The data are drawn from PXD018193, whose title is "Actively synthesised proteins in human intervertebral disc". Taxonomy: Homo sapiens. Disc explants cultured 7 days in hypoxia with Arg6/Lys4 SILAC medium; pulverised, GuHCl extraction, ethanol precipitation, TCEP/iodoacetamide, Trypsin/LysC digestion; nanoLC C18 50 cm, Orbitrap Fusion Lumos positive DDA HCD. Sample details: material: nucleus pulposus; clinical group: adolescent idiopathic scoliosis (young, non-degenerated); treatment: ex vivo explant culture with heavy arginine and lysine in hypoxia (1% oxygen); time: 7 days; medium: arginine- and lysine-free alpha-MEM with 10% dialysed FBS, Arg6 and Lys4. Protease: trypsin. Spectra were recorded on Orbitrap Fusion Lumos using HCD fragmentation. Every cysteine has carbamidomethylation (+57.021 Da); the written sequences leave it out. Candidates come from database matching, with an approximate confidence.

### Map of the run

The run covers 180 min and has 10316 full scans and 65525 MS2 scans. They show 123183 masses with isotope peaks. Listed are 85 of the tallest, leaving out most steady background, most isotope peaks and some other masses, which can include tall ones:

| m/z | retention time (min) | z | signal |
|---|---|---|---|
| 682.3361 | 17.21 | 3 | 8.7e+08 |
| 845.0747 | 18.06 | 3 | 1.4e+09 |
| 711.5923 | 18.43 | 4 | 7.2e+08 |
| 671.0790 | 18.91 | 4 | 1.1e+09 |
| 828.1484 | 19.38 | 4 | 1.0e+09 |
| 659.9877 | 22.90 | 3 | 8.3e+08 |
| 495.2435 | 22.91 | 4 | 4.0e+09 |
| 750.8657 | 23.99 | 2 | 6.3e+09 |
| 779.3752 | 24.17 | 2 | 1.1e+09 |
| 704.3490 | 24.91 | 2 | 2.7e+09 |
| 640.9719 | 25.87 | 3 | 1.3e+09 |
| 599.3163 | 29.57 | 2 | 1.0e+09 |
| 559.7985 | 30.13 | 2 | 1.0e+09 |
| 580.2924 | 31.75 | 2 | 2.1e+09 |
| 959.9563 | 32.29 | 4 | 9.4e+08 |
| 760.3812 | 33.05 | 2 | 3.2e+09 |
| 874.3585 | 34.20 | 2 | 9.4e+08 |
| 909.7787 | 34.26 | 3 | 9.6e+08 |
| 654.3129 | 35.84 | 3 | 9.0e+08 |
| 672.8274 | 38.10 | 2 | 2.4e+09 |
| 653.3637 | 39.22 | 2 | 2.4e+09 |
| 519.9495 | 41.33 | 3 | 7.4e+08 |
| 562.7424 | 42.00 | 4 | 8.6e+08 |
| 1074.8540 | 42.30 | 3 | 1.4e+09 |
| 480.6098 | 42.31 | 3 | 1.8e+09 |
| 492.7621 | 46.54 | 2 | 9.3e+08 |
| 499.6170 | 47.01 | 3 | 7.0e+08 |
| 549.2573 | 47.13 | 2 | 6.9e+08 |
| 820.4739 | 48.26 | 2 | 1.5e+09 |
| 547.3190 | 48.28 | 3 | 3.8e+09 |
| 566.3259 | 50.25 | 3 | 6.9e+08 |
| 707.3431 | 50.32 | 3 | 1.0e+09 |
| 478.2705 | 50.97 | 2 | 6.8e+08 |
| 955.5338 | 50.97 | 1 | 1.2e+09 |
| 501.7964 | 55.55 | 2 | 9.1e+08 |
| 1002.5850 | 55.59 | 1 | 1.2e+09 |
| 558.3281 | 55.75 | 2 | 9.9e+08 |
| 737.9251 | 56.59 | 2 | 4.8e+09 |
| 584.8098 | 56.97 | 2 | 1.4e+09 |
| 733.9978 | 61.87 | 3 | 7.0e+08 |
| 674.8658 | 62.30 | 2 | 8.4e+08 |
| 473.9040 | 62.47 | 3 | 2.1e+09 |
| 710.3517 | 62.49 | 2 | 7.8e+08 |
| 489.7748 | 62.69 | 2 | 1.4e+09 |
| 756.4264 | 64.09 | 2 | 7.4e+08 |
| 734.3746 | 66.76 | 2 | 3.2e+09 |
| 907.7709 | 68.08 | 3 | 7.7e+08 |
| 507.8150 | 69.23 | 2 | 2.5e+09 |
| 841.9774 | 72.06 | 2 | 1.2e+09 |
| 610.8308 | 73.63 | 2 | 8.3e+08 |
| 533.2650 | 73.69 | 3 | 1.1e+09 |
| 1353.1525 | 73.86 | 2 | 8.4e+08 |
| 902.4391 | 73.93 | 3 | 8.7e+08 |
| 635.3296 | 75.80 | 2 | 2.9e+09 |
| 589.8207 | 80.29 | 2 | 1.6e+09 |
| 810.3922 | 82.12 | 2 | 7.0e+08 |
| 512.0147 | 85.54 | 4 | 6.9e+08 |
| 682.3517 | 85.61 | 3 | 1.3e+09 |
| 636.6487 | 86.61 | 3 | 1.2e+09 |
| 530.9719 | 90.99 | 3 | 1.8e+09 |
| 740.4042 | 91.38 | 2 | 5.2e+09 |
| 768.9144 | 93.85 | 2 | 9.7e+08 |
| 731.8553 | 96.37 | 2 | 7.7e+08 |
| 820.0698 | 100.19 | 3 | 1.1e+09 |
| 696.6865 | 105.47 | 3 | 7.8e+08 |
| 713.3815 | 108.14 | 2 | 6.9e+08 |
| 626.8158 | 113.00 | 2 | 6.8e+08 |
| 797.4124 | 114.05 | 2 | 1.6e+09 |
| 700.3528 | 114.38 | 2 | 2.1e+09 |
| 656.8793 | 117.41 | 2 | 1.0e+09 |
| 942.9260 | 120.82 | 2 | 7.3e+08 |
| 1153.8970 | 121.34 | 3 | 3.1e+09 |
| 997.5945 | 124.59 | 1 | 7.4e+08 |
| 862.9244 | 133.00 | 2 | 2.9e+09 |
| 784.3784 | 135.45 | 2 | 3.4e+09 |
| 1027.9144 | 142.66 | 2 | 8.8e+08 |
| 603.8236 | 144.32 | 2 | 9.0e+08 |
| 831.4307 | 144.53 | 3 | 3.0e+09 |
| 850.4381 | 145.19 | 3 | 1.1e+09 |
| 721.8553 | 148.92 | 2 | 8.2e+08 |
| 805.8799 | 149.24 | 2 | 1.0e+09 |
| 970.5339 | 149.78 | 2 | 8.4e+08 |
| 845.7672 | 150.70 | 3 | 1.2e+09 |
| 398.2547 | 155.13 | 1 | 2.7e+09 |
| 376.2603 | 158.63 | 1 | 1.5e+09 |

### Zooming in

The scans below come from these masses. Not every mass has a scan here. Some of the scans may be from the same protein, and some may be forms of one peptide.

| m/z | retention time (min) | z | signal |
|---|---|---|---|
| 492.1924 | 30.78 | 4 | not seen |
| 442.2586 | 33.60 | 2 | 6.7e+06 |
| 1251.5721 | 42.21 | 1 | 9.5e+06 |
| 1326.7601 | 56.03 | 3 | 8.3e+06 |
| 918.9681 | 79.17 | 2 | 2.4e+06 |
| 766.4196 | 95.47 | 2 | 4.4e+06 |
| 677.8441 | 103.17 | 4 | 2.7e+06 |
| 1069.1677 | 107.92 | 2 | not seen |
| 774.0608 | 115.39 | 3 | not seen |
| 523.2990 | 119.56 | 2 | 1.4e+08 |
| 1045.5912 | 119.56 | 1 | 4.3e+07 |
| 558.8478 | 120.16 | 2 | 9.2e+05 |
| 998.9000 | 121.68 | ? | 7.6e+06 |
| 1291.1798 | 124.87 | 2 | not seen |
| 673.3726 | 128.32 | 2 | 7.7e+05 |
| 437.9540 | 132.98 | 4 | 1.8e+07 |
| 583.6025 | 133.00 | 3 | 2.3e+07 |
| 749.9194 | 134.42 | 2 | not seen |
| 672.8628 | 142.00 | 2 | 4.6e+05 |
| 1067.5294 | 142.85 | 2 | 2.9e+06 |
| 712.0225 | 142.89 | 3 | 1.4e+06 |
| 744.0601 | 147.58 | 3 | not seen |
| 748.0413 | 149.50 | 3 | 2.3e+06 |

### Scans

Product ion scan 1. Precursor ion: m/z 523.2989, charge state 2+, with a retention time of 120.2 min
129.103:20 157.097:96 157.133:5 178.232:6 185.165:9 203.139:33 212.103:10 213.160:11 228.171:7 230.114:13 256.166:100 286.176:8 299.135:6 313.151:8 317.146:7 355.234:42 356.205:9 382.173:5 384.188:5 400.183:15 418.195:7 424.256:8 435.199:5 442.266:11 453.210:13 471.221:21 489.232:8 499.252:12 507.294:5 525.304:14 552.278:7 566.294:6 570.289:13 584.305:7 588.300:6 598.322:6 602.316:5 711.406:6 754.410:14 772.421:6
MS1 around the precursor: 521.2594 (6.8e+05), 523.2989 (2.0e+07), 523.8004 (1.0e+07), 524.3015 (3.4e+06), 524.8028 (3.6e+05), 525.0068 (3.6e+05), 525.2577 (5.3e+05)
Best hit: (+43.01)-LVVSTQTALA
Conf.: strong
Source protein: Albumin (ALB, P02769, Bos taurus), a common contaminant
Fragment matches: a1 129.103, b1 157.097, y2 203.139, int(TQ-H2O) 212.103, a2 228.171, int(TQ) 230.114, b2 256.166, int(VVS) 286.176, int(STQ-H2O) 299.135, int(STQ) 317.146, b3 355.234, int(STQT) 418.195, b4-H2O 424.256, b4 442.266, b5-H2O 525.304, b7-H2O 754.410, b7 772.421

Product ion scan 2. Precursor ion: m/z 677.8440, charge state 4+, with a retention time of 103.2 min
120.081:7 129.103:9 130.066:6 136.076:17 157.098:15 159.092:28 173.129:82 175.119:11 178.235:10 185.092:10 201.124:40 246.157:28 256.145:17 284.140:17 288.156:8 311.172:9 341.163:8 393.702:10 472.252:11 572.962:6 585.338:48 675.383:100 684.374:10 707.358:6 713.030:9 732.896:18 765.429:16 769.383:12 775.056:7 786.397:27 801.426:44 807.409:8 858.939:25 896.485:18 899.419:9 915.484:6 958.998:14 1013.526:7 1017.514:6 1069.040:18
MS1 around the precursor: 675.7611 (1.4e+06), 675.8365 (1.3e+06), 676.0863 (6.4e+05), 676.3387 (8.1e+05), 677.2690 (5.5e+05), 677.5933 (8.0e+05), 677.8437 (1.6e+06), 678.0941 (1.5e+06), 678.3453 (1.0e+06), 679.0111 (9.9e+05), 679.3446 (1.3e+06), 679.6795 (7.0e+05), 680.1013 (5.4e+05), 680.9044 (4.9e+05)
Best hit: SLSPWGYSIN(+0.98)HDPSRIPVDLPEAR picked at isotope +1
Conf.: strong
Source protein: Interleukin-17B (IL17B, Q9UHF5)
Fragment matches: imm(Y) 136.076, int(SP-CO) 157.098, imm(W) 159.092, a2 173.129, y1 175.119, int(SP) 185.092, b2 201.124, y2 246.157, int(PW-CO) 256.145, int(PW) 284.140, b3 288.156, int(PWG) 341.163, y4 472.252, y15^3 572.962, y5 585.338, y12^2 675.383, y19^3 713.030, y13^2 732.896, y20^3 775.056, y14^2 801.426, y21^3 807.409, y15^2 858.939, y8 896.485, y16^2 915.484, y17^2 958.998, y19^2 1069.040

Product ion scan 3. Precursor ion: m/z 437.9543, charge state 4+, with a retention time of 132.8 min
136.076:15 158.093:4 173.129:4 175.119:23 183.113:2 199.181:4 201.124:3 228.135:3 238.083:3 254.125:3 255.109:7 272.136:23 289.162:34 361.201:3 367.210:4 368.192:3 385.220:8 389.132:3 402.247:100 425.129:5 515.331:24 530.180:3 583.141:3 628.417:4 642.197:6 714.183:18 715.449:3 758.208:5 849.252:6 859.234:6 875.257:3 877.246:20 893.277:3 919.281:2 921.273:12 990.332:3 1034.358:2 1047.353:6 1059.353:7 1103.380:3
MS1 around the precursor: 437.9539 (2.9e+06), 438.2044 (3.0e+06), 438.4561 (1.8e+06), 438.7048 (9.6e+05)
Best hit: MPCTEDYLSLILNR with an aluminium ion in place of three protons (+23.958 Da) (unlocalised)
Conf.: strong
Source protein: Albumin (ALB, P02769, Bos taurus), a common contaminant
Fragment matches: imm(Y) 136.076, y1-NH3 158.093, int(LS-CO) 173.129, y1 175.119, int(LS-H2O) 183.113, int(LS) 201.124, int(LN) 228.135, y2-NH3 272.136, y2 289.162, y3-NH3 385.220, b3 389.132, y3 402.247, y4 515.331, y5 628.417, y6 715.449, b6 758.208, a7 893.277, b7 921.273, b8 1034.358, b9-H2O 1103.380

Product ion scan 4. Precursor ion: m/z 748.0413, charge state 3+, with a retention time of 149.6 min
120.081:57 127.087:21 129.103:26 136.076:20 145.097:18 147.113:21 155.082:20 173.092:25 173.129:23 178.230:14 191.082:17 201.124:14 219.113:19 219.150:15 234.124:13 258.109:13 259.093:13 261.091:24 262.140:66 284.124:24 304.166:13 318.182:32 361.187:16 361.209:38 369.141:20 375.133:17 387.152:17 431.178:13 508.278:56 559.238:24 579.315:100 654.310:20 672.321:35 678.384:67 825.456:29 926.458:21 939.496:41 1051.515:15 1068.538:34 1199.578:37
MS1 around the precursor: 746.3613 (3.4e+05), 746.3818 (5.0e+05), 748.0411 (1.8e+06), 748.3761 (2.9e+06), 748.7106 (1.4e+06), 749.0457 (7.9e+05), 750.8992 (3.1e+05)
Best hit: no confident match

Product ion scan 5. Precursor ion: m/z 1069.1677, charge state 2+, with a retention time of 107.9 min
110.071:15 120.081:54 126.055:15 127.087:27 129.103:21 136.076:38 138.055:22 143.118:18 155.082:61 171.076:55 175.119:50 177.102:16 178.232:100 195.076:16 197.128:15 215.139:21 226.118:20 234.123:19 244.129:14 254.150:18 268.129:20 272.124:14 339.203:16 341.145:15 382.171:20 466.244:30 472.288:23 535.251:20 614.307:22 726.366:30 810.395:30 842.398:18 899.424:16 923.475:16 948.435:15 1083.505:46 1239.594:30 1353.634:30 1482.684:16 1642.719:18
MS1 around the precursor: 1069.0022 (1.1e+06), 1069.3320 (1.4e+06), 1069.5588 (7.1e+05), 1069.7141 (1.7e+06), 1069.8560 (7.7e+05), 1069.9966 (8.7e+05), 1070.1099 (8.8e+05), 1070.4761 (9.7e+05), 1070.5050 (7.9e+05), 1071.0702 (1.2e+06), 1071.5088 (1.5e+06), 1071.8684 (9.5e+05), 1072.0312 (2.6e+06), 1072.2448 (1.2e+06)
Best hit: no confident match

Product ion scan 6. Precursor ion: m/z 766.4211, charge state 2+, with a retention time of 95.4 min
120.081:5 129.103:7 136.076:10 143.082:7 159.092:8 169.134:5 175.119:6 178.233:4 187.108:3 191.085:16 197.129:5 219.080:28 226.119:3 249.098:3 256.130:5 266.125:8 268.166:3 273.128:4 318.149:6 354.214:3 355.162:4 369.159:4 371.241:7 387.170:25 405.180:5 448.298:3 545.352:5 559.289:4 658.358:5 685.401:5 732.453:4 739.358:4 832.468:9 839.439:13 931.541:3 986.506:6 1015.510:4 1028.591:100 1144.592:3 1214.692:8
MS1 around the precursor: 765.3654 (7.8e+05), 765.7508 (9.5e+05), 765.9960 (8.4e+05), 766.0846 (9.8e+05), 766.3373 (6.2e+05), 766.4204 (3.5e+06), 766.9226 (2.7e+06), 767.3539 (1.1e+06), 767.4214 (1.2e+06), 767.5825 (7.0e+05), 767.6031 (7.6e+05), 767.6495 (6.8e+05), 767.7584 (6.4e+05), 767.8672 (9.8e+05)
Best hit: SMVSVPVFSQVPVR
Conf.: very strong
Source protein: Interleukin-17B (IL17B, Q9UHF5)
Fragment matches: imm(F) 120.081, int(VP-CO) 169.134, y1 175.119, int(VS) 187.108, a2 191.085, int(VP) 197.129, b2 219.080, b3 318.149, y3-NH3 354.214, y3 371.241, b4-H2O 387.170, b4 405.180, int(PVFSQ) 559.289, int(PVFSQV) 658.358, y6 685.401, y7 832.468, y8 931.541, y9 1028.591, y11 1214.692

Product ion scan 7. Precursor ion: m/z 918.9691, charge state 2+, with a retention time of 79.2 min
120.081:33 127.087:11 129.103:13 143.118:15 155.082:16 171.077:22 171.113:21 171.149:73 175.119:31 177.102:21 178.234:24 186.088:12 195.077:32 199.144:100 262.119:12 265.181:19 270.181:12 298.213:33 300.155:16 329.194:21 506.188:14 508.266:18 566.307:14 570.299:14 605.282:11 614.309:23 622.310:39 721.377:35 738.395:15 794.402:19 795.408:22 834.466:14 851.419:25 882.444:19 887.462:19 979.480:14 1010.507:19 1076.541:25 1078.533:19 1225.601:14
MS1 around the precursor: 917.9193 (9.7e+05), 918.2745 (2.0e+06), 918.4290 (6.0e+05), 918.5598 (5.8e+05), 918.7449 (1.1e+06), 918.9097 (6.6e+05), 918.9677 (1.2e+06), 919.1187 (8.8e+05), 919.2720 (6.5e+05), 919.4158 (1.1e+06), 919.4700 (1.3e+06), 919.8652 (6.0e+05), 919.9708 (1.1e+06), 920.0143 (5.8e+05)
Best hit: VVVAENFDEIVNNENK(+4.03)
Conf.: very strong
Source protein: Protein disulfide-isomerase A3 (PDIA3, P30101)
Fragment matches: imm(F) 120.081, int(VA-CO) 143.118, int(VA) 171.113, a2 171.149, b2 199.144, int(NF) 262.119, y2 265.181, int(VVA) 270.181, b3 298.213, int(VAE) 300.155, int(ENFD) 506.188, y4 508.266, y5-NH3 605.282, y5 622.310, y6 721.377, y7 834.466, y9 1078.533, y10 1225.601

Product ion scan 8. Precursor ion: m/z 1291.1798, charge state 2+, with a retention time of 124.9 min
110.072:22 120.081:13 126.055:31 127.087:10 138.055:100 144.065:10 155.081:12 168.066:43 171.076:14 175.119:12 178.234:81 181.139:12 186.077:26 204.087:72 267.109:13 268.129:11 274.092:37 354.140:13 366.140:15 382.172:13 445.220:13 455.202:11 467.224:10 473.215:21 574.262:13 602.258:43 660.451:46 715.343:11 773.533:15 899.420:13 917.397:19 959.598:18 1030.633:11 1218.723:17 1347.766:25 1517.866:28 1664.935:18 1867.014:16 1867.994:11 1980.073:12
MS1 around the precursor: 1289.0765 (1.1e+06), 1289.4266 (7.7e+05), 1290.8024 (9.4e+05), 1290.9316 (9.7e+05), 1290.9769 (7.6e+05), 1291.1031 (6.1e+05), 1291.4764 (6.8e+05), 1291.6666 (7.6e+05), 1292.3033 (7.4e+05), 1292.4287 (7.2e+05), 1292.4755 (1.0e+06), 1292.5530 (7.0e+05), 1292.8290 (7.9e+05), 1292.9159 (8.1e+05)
Best hit: TFSHELSDFGLESTAGEIPVVAIR(+6.02)
Conf.: strong
Source protein: Protein disulfide-isomerase A3 (PDIA3, P30101)
Fragment matches: imm(H) 110.072, imm(F) 120.081, y1 181.139, int(SHE) 354.140, a4 445.220, b4-H2O 455.202, int(SHEL) 467.224, b4 473.215, a5 574.262, b5 602.258, y6 660.451, b6 715.343, y7 773.533, b8 917.397, y9 959.598, y10 1030.633, y12 1218.723, y13 1347.766, y15 1517.866, y16 1664.935, y18 1867.014, y19 1980.073

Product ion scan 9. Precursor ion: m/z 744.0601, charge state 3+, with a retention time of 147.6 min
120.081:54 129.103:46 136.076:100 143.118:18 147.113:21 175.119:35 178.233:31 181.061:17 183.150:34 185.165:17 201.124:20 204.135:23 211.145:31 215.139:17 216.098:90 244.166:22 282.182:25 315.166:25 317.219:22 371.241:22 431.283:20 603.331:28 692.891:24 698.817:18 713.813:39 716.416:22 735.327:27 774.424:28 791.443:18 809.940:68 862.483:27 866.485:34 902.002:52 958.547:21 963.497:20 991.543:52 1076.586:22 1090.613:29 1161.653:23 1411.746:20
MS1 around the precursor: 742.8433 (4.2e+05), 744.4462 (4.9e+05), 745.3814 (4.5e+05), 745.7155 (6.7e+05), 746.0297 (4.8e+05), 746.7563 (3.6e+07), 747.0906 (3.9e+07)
Best hit: SQVLDYLSYAVFQLGDLHR(+6.02)
Conf.: very strong
Source protein: Prolyl 4-hydroxylase subunit alpha-2 (P4HA2, O15460)
Fragment matches: imm(F) 120.081, imm(Y) 136.076, b2 216.098, b3 315.166, y3 431.283, y5 603.331, y6 716.416, y8 991.543, y9 1090.613, y10 1161.653, y12 1411.746

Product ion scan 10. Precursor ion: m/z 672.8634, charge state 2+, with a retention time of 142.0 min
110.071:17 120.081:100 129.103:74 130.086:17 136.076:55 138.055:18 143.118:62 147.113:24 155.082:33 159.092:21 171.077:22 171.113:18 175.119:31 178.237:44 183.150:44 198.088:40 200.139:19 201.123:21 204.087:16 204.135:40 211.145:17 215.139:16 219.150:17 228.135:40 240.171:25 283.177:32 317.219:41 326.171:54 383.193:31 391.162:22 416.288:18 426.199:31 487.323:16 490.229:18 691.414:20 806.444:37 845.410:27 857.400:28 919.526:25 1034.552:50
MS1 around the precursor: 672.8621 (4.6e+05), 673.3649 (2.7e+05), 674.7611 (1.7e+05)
Best hit: (+43.01)-GPIDIDGFAVLGK
Conf.: moderate
Source protein: Collagen alpha-1(IX) chain (COL9A1, P20849), if the peptide is right
Fragment matches: imm(F) 120.081, y1-H2O 129.103, y1-NH3 130.086, y1 147.113, b2 198.088, y2 204.135, a3 283.177, y3 317.219, int(PID) 326.171, int(DGFA) 391.162, y4 416.288, b4 426.199, y5 487.323, y7 691.414, y8 806.444, y9 919.526, y10 1034.552

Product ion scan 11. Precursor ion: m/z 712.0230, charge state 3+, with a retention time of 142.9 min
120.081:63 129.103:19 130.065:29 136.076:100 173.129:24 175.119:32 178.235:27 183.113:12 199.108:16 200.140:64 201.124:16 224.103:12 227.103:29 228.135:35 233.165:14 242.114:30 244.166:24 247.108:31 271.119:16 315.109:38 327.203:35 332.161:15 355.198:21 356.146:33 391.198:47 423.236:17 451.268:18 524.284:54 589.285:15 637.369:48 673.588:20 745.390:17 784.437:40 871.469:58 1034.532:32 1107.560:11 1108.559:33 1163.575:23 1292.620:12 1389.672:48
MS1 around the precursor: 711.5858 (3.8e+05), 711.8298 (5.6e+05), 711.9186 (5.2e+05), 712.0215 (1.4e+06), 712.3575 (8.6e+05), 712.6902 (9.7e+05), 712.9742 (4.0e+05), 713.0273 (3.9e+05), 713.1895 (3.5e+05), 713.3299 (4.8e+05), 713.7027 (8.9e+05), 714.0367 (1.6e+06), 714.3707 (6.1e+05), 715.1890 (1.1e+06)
Best hit: NLYPSGLPEEYSFLTTFR
Conf.: very strong
Source protein: Collagen alpha-1(IX) chain (COL9A1, P20849)
Fragment matches: imm(F) 120.081, imm(Y) 136.076, y1 175.119, int(PE-CO) 199.108, a2 200.140, int(PSG-H2O) 224.103, int(PE) 227.103, b2 228.135, int(PSG) 242.114, int(PSGL) 355.198, int(PEE) 356.146, b3 391.198, y3 423.236, y4 524.284, y5 637.369, b7 745.390, y6 784.437, y7 871.469, y8 1034.532, y9 1163.575, y10 1292.620, y11 1389.672

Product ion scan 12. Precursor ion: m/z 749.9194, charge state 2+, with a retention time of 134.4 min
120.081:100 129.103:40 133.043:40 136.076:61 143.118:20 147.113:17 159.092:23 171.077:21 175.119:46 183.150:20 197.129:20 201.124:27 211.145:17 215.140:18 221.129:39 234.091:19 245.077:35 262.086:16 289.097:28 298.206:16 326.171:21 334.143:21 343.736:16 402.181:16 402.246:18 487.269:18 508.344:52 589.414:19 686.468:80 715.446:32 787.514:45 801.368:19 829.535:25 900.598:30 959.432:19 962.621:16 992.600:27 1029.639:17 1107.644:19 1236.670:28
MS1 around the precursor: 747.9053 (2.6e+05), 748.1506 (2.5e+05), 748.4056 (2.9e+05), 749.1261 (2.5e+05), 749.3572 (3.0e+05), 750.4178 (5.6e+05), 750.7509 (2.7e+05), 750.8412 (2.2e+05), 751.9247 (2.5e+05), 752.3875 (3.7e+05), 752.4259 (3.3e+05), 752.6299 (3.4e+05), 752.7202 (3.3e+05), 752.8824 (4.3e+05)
Best hit: TFCQLILDPIFK(+4.03)
Conf.: very weak
Source protein: Elongation factor 2 (EEF2, P13639), if the peptide is right
Fragment matches: imm(F) 120.081, imm(C(cam)) 133.043, a2 221.129, y2 298.206, y4 508.344, y8 962.621

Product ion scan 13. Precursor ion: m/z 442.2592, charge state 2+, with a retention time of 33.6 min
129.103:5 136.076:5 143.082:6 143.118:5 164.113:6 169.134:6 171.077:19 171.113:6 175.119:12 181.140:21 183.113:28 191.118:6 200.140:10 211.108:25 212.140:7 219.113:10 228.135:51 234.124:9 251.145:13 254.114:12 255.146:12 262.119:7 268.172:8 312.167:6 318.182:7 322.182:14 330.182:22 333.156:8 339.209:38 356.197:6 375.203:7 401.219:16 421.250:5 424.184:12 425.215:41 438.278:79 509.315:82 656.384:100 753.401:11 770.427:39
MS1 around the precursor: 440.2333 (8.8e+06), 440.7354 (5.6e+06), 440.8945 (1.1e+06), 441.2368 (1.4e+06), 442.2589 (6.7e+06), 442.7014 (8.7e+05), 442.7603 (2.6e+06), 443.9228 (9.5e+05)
Best hit: LNFAVASR(+6.02)
Conf.: very strong
Source protein: Protein disulfide-isomerase A3 (PDIA3, P30101)
Fragment matches: int(AV-CO) 143.118, y1-NH3 164.113, int(AV) 171.113, y1 181.140, int(FA-CO) 191.118, a2 200.140, b2-NH3 211.108, int(FA) 219.113, b2 228.135, int(NF-CO) 234.124, y2-NH3 251.145, int(NF) 262.119, y2 268.172, int(FAV) 318.182, y3-NH3 322.182, int(NFA) 333.156, y3 339.209, b3 375.203, y4-NH3 421.250, y4 438.278, y5 509.315, y6 656.384, y7-NH3 753.401, y7 770.427

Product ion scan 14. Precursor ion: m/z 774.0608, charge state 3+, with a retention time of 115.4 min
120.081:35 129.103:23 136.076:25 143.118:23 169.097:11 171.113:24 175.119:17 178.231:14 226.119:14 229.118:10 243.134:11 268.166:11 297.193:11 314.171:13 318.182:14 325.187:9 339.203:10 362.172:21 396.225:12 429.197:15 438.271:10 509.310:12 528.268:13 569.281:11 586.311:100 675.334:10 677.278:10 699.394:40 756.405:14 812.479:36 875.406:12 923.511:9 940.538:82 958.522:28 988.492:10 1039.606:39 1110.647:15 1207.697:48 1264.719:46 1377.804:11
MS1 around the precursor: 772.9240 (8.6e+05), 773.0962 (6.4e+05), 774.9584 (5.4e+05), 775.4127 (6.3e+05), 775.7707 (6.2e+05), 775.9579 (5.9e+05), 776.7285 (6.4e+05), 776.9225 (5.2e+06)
Best hit: (+43.01)-LFTFHADICTLPDTEKQIK
Conf.: very weak
Source protein: Albumin (ALB, P02769, Bos taurus), a common contaminant, if the peptide is right
Fragment matches: imm(F) 120.081, a1 129.103, b7-H2O^2 429.197, b7 875.406, y8 958.522, b8 988.492

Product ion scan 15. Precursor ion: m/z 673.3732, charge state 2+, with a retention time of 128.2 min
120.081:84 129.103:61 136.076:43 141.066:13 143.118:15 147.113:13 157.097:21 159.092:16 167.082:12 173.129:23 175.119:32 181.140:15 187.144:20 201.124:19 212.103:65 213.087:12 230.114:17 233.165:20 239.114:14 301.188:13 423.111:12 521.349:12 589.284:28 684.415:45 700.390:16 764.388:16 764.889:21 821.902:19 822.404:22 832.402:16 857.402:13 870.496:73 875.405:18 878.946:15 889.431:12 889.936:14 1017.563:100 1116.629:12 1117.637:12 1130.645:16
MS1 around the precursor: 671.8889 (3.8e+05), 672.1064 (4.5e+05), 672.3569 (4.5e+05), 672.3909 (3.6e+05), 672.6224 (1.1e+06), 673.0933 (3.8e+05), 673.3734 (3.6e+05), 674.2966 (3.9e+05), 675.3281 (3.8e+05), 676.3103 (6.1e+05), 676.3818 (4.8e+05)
Best hit: GTAVFWYNLLR(+6.02)
Conf.: very strong
Source protein: Prolyl 4-hydroxylase subunit alpha-2 (P4HA2, O15460)
Fragment matches: imm(F) 120.081, imm(Y) 136.076, b2-H2O 141.066, imm(W) 159.092, y1 181.140, b3-H2O 212.103, b3 230.114, y4 521.349, y5 684.415, y6 870.496, y7 1017.563, y8 1116.629, y8 M+1 1117.637

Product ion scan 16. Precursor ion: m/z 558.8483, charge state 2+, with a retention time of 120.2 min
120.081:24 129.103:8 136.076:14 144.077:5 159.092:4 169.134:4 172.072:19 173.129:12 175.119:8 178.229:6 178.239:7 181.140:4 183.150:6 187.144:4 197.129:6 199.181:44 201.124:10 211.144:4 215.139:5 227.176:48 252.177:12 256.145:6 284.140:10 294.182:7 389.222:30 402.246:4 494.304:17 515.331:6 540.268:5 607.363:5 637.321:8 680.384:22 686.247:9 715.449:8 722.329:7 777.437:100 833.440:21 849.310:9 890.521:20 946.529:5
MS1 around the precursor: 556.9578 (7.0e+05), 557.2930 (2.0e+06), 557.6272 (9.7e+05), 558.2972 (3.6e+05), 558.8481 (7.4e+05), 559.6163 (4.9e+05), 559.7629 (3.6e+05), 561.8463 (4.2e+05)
Best hit: LLLPWLEAR(+6.02)
Conf.: very strong
Source protein: Clathrin heavy chain 1 (CLTC, Q00610)
Fragment matches: imm(W) 159.092, y1 181.140, int(LP-CO) 183.150, a2 199.181, int(LP) 211.144, b2 227.176, y2 252.177, int(PW-CO) 256.145, int(PW) 284.140, y6^2 389.222, y4 494.304, y5 680.384, y6 777.437, y7 890.521

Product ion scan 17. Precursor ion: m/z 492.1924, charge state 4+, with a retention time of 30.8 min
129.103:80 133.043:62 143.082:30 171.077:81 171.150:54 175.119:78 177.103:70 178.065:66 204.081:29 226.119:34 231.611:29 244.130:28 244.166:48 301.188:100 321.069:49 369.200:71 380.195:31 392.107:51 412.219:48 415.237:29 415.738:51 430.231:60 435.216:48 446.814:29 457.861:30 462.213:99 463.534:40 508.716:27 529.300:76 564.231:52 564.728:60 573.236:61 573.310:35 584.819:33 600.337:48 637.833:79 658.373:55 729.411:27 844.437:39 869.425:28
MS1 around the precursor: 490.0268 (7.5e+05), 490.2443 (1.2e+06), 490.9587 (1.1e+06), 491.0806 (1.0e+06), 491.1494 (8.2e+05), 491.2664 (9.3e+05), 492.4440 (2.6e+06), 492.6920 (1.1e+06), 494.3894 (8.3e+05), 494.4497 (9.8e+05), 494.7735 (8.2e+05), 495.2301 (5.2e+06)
Best hit: CCAADDKEACFAVEGPK plus a calcium ion in place of two protons (+37.947 Da), site not determined
Conf.: strong
Source protein: Albumin (ALB, P02769, Bos taurus), a common contaminant
Fragment matches: y1-H2O 129.103, a1 133.043, y2 244.166, y3 301.188, b2 321.069, b3 392.107, y4-H2O 412.219, y4 430.231, y12^3 463.534, y5 529.300, y10-H2O^2 564.231, y10-H2O^2 M+1 564.728, y10^2 573.236, y6 600.337

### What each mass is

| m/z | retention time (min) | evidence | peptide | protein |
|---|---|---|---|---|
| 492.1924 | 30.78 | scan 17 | CCAADDKEACFAVEGPK, carrying a calcium ion in place of two protons (+37.947 Da) at an undetermined site | ALB of Bos taurus, a contaminant |
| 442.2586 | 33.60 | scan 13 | LNFAVASR(+6.02) | PDIA3 |
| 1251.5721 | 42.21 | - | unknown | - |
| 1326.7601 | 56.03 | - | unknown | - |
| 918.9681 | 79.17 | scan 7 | VVVAENFDEIVNNENK(+4.03) | PDIA3 |
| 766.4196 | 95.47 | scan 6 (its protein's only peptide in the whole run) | SMVSVPVFSQVPVR | IL17B (rests on one peptide) |
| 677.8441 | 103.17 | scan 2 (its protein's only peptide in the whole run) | SLSPWGYSIN(+0.98)HDPSRIPVDLPEAR picked at isotope +1 | IL17B (rests on one peptide) |
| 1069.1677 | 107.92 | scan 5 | unknown | - |
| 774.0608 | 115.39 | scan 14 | (+43.01)-LFTFHADICTLPDTEKQIK (only a guess) | ALB of Bos taurus, a contaminant, if the peptide is right |
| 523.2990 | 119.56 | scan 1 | (+43.01)-LVVSTQTALA | ALB of Bos taurus, a contaminant |
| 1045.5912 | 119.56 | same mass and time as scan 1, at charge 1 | (+43.01)-LVVSTQTALA | ALB of Bos taurus, a contaminant |
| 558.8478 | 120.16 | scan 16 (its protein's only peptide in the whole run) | LLLPWLEAR(+6.02) | CLTC (rests on one peptide) |
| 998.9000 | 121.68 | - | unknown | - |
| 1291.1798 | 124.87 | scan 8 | TFSHELSDFGLESTAGEIPVVAIR(+6.02) | PDIA3 |
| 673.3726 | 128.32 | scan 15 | GTAVFWYNLLR(+6.02) | P4HA2 |
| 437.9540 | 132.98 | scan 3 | MPCTEDYLSLILNR with an aluminium ion in place of three protons (+23.958 Da); the site is not settled | ALB of Bos taurus, a contaminant |
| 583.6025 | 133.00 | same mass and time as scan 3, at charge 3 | MPCTEDYLSLILNR with an aluminium ion in place of three protons (+23.958 Da); the site is not settled | ALB of Bos taurus, a contaminant |
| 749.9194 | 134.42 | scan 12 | TFCQLILDPIFK(+4.03) (only a guess) | EEF2, if the peptide is right |
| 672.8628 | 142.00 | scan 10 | (+43.01)-GPIDIDGFAVLGK (uncertain) | COL9A1, if the peptide is right |
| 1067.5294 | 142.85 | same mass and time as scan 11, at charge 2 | NLYPSGLPEEYSFLTTFR | COL9A1 |
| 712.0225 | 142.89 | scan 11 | NLYPSGLPEEYSFLTTFR | COL9A1 |
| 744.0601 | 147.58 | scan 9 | SQVLDYLSYAVFQLGDLHR(+6.02) | P4HA2 |
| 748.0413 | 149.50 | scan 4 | unknown | - |

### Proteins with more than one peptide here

- Scans 1, 3 and 17: 3 peptides of Albumin (ALB, P02769, Bos taurus), a common contaminant. These scans cover residues 469-482 and 581-607 of its 607 residues. Scan 14 may belong here too.
- Scans 2 and 6: 2 peptides of Interleukin-17B (IL17B, Q9UHF5). These scans cover residues 97-120 and 137-150 of its 180 residues.
- Scans 7, 8 and 13: 3 peptides of Protein disulfide-isomerase A3 (PDIA3, P30101). These scans cover residues 297-304, 306-329 and 380-395 of its 505 residues.
- Scans 9 and 15: 2 peptides of Prolyl 4-hydroxylase subunit alpha-2 (P4HA2, O15460). These scans cover residues 207-225 and 481-491 of its 535 residues.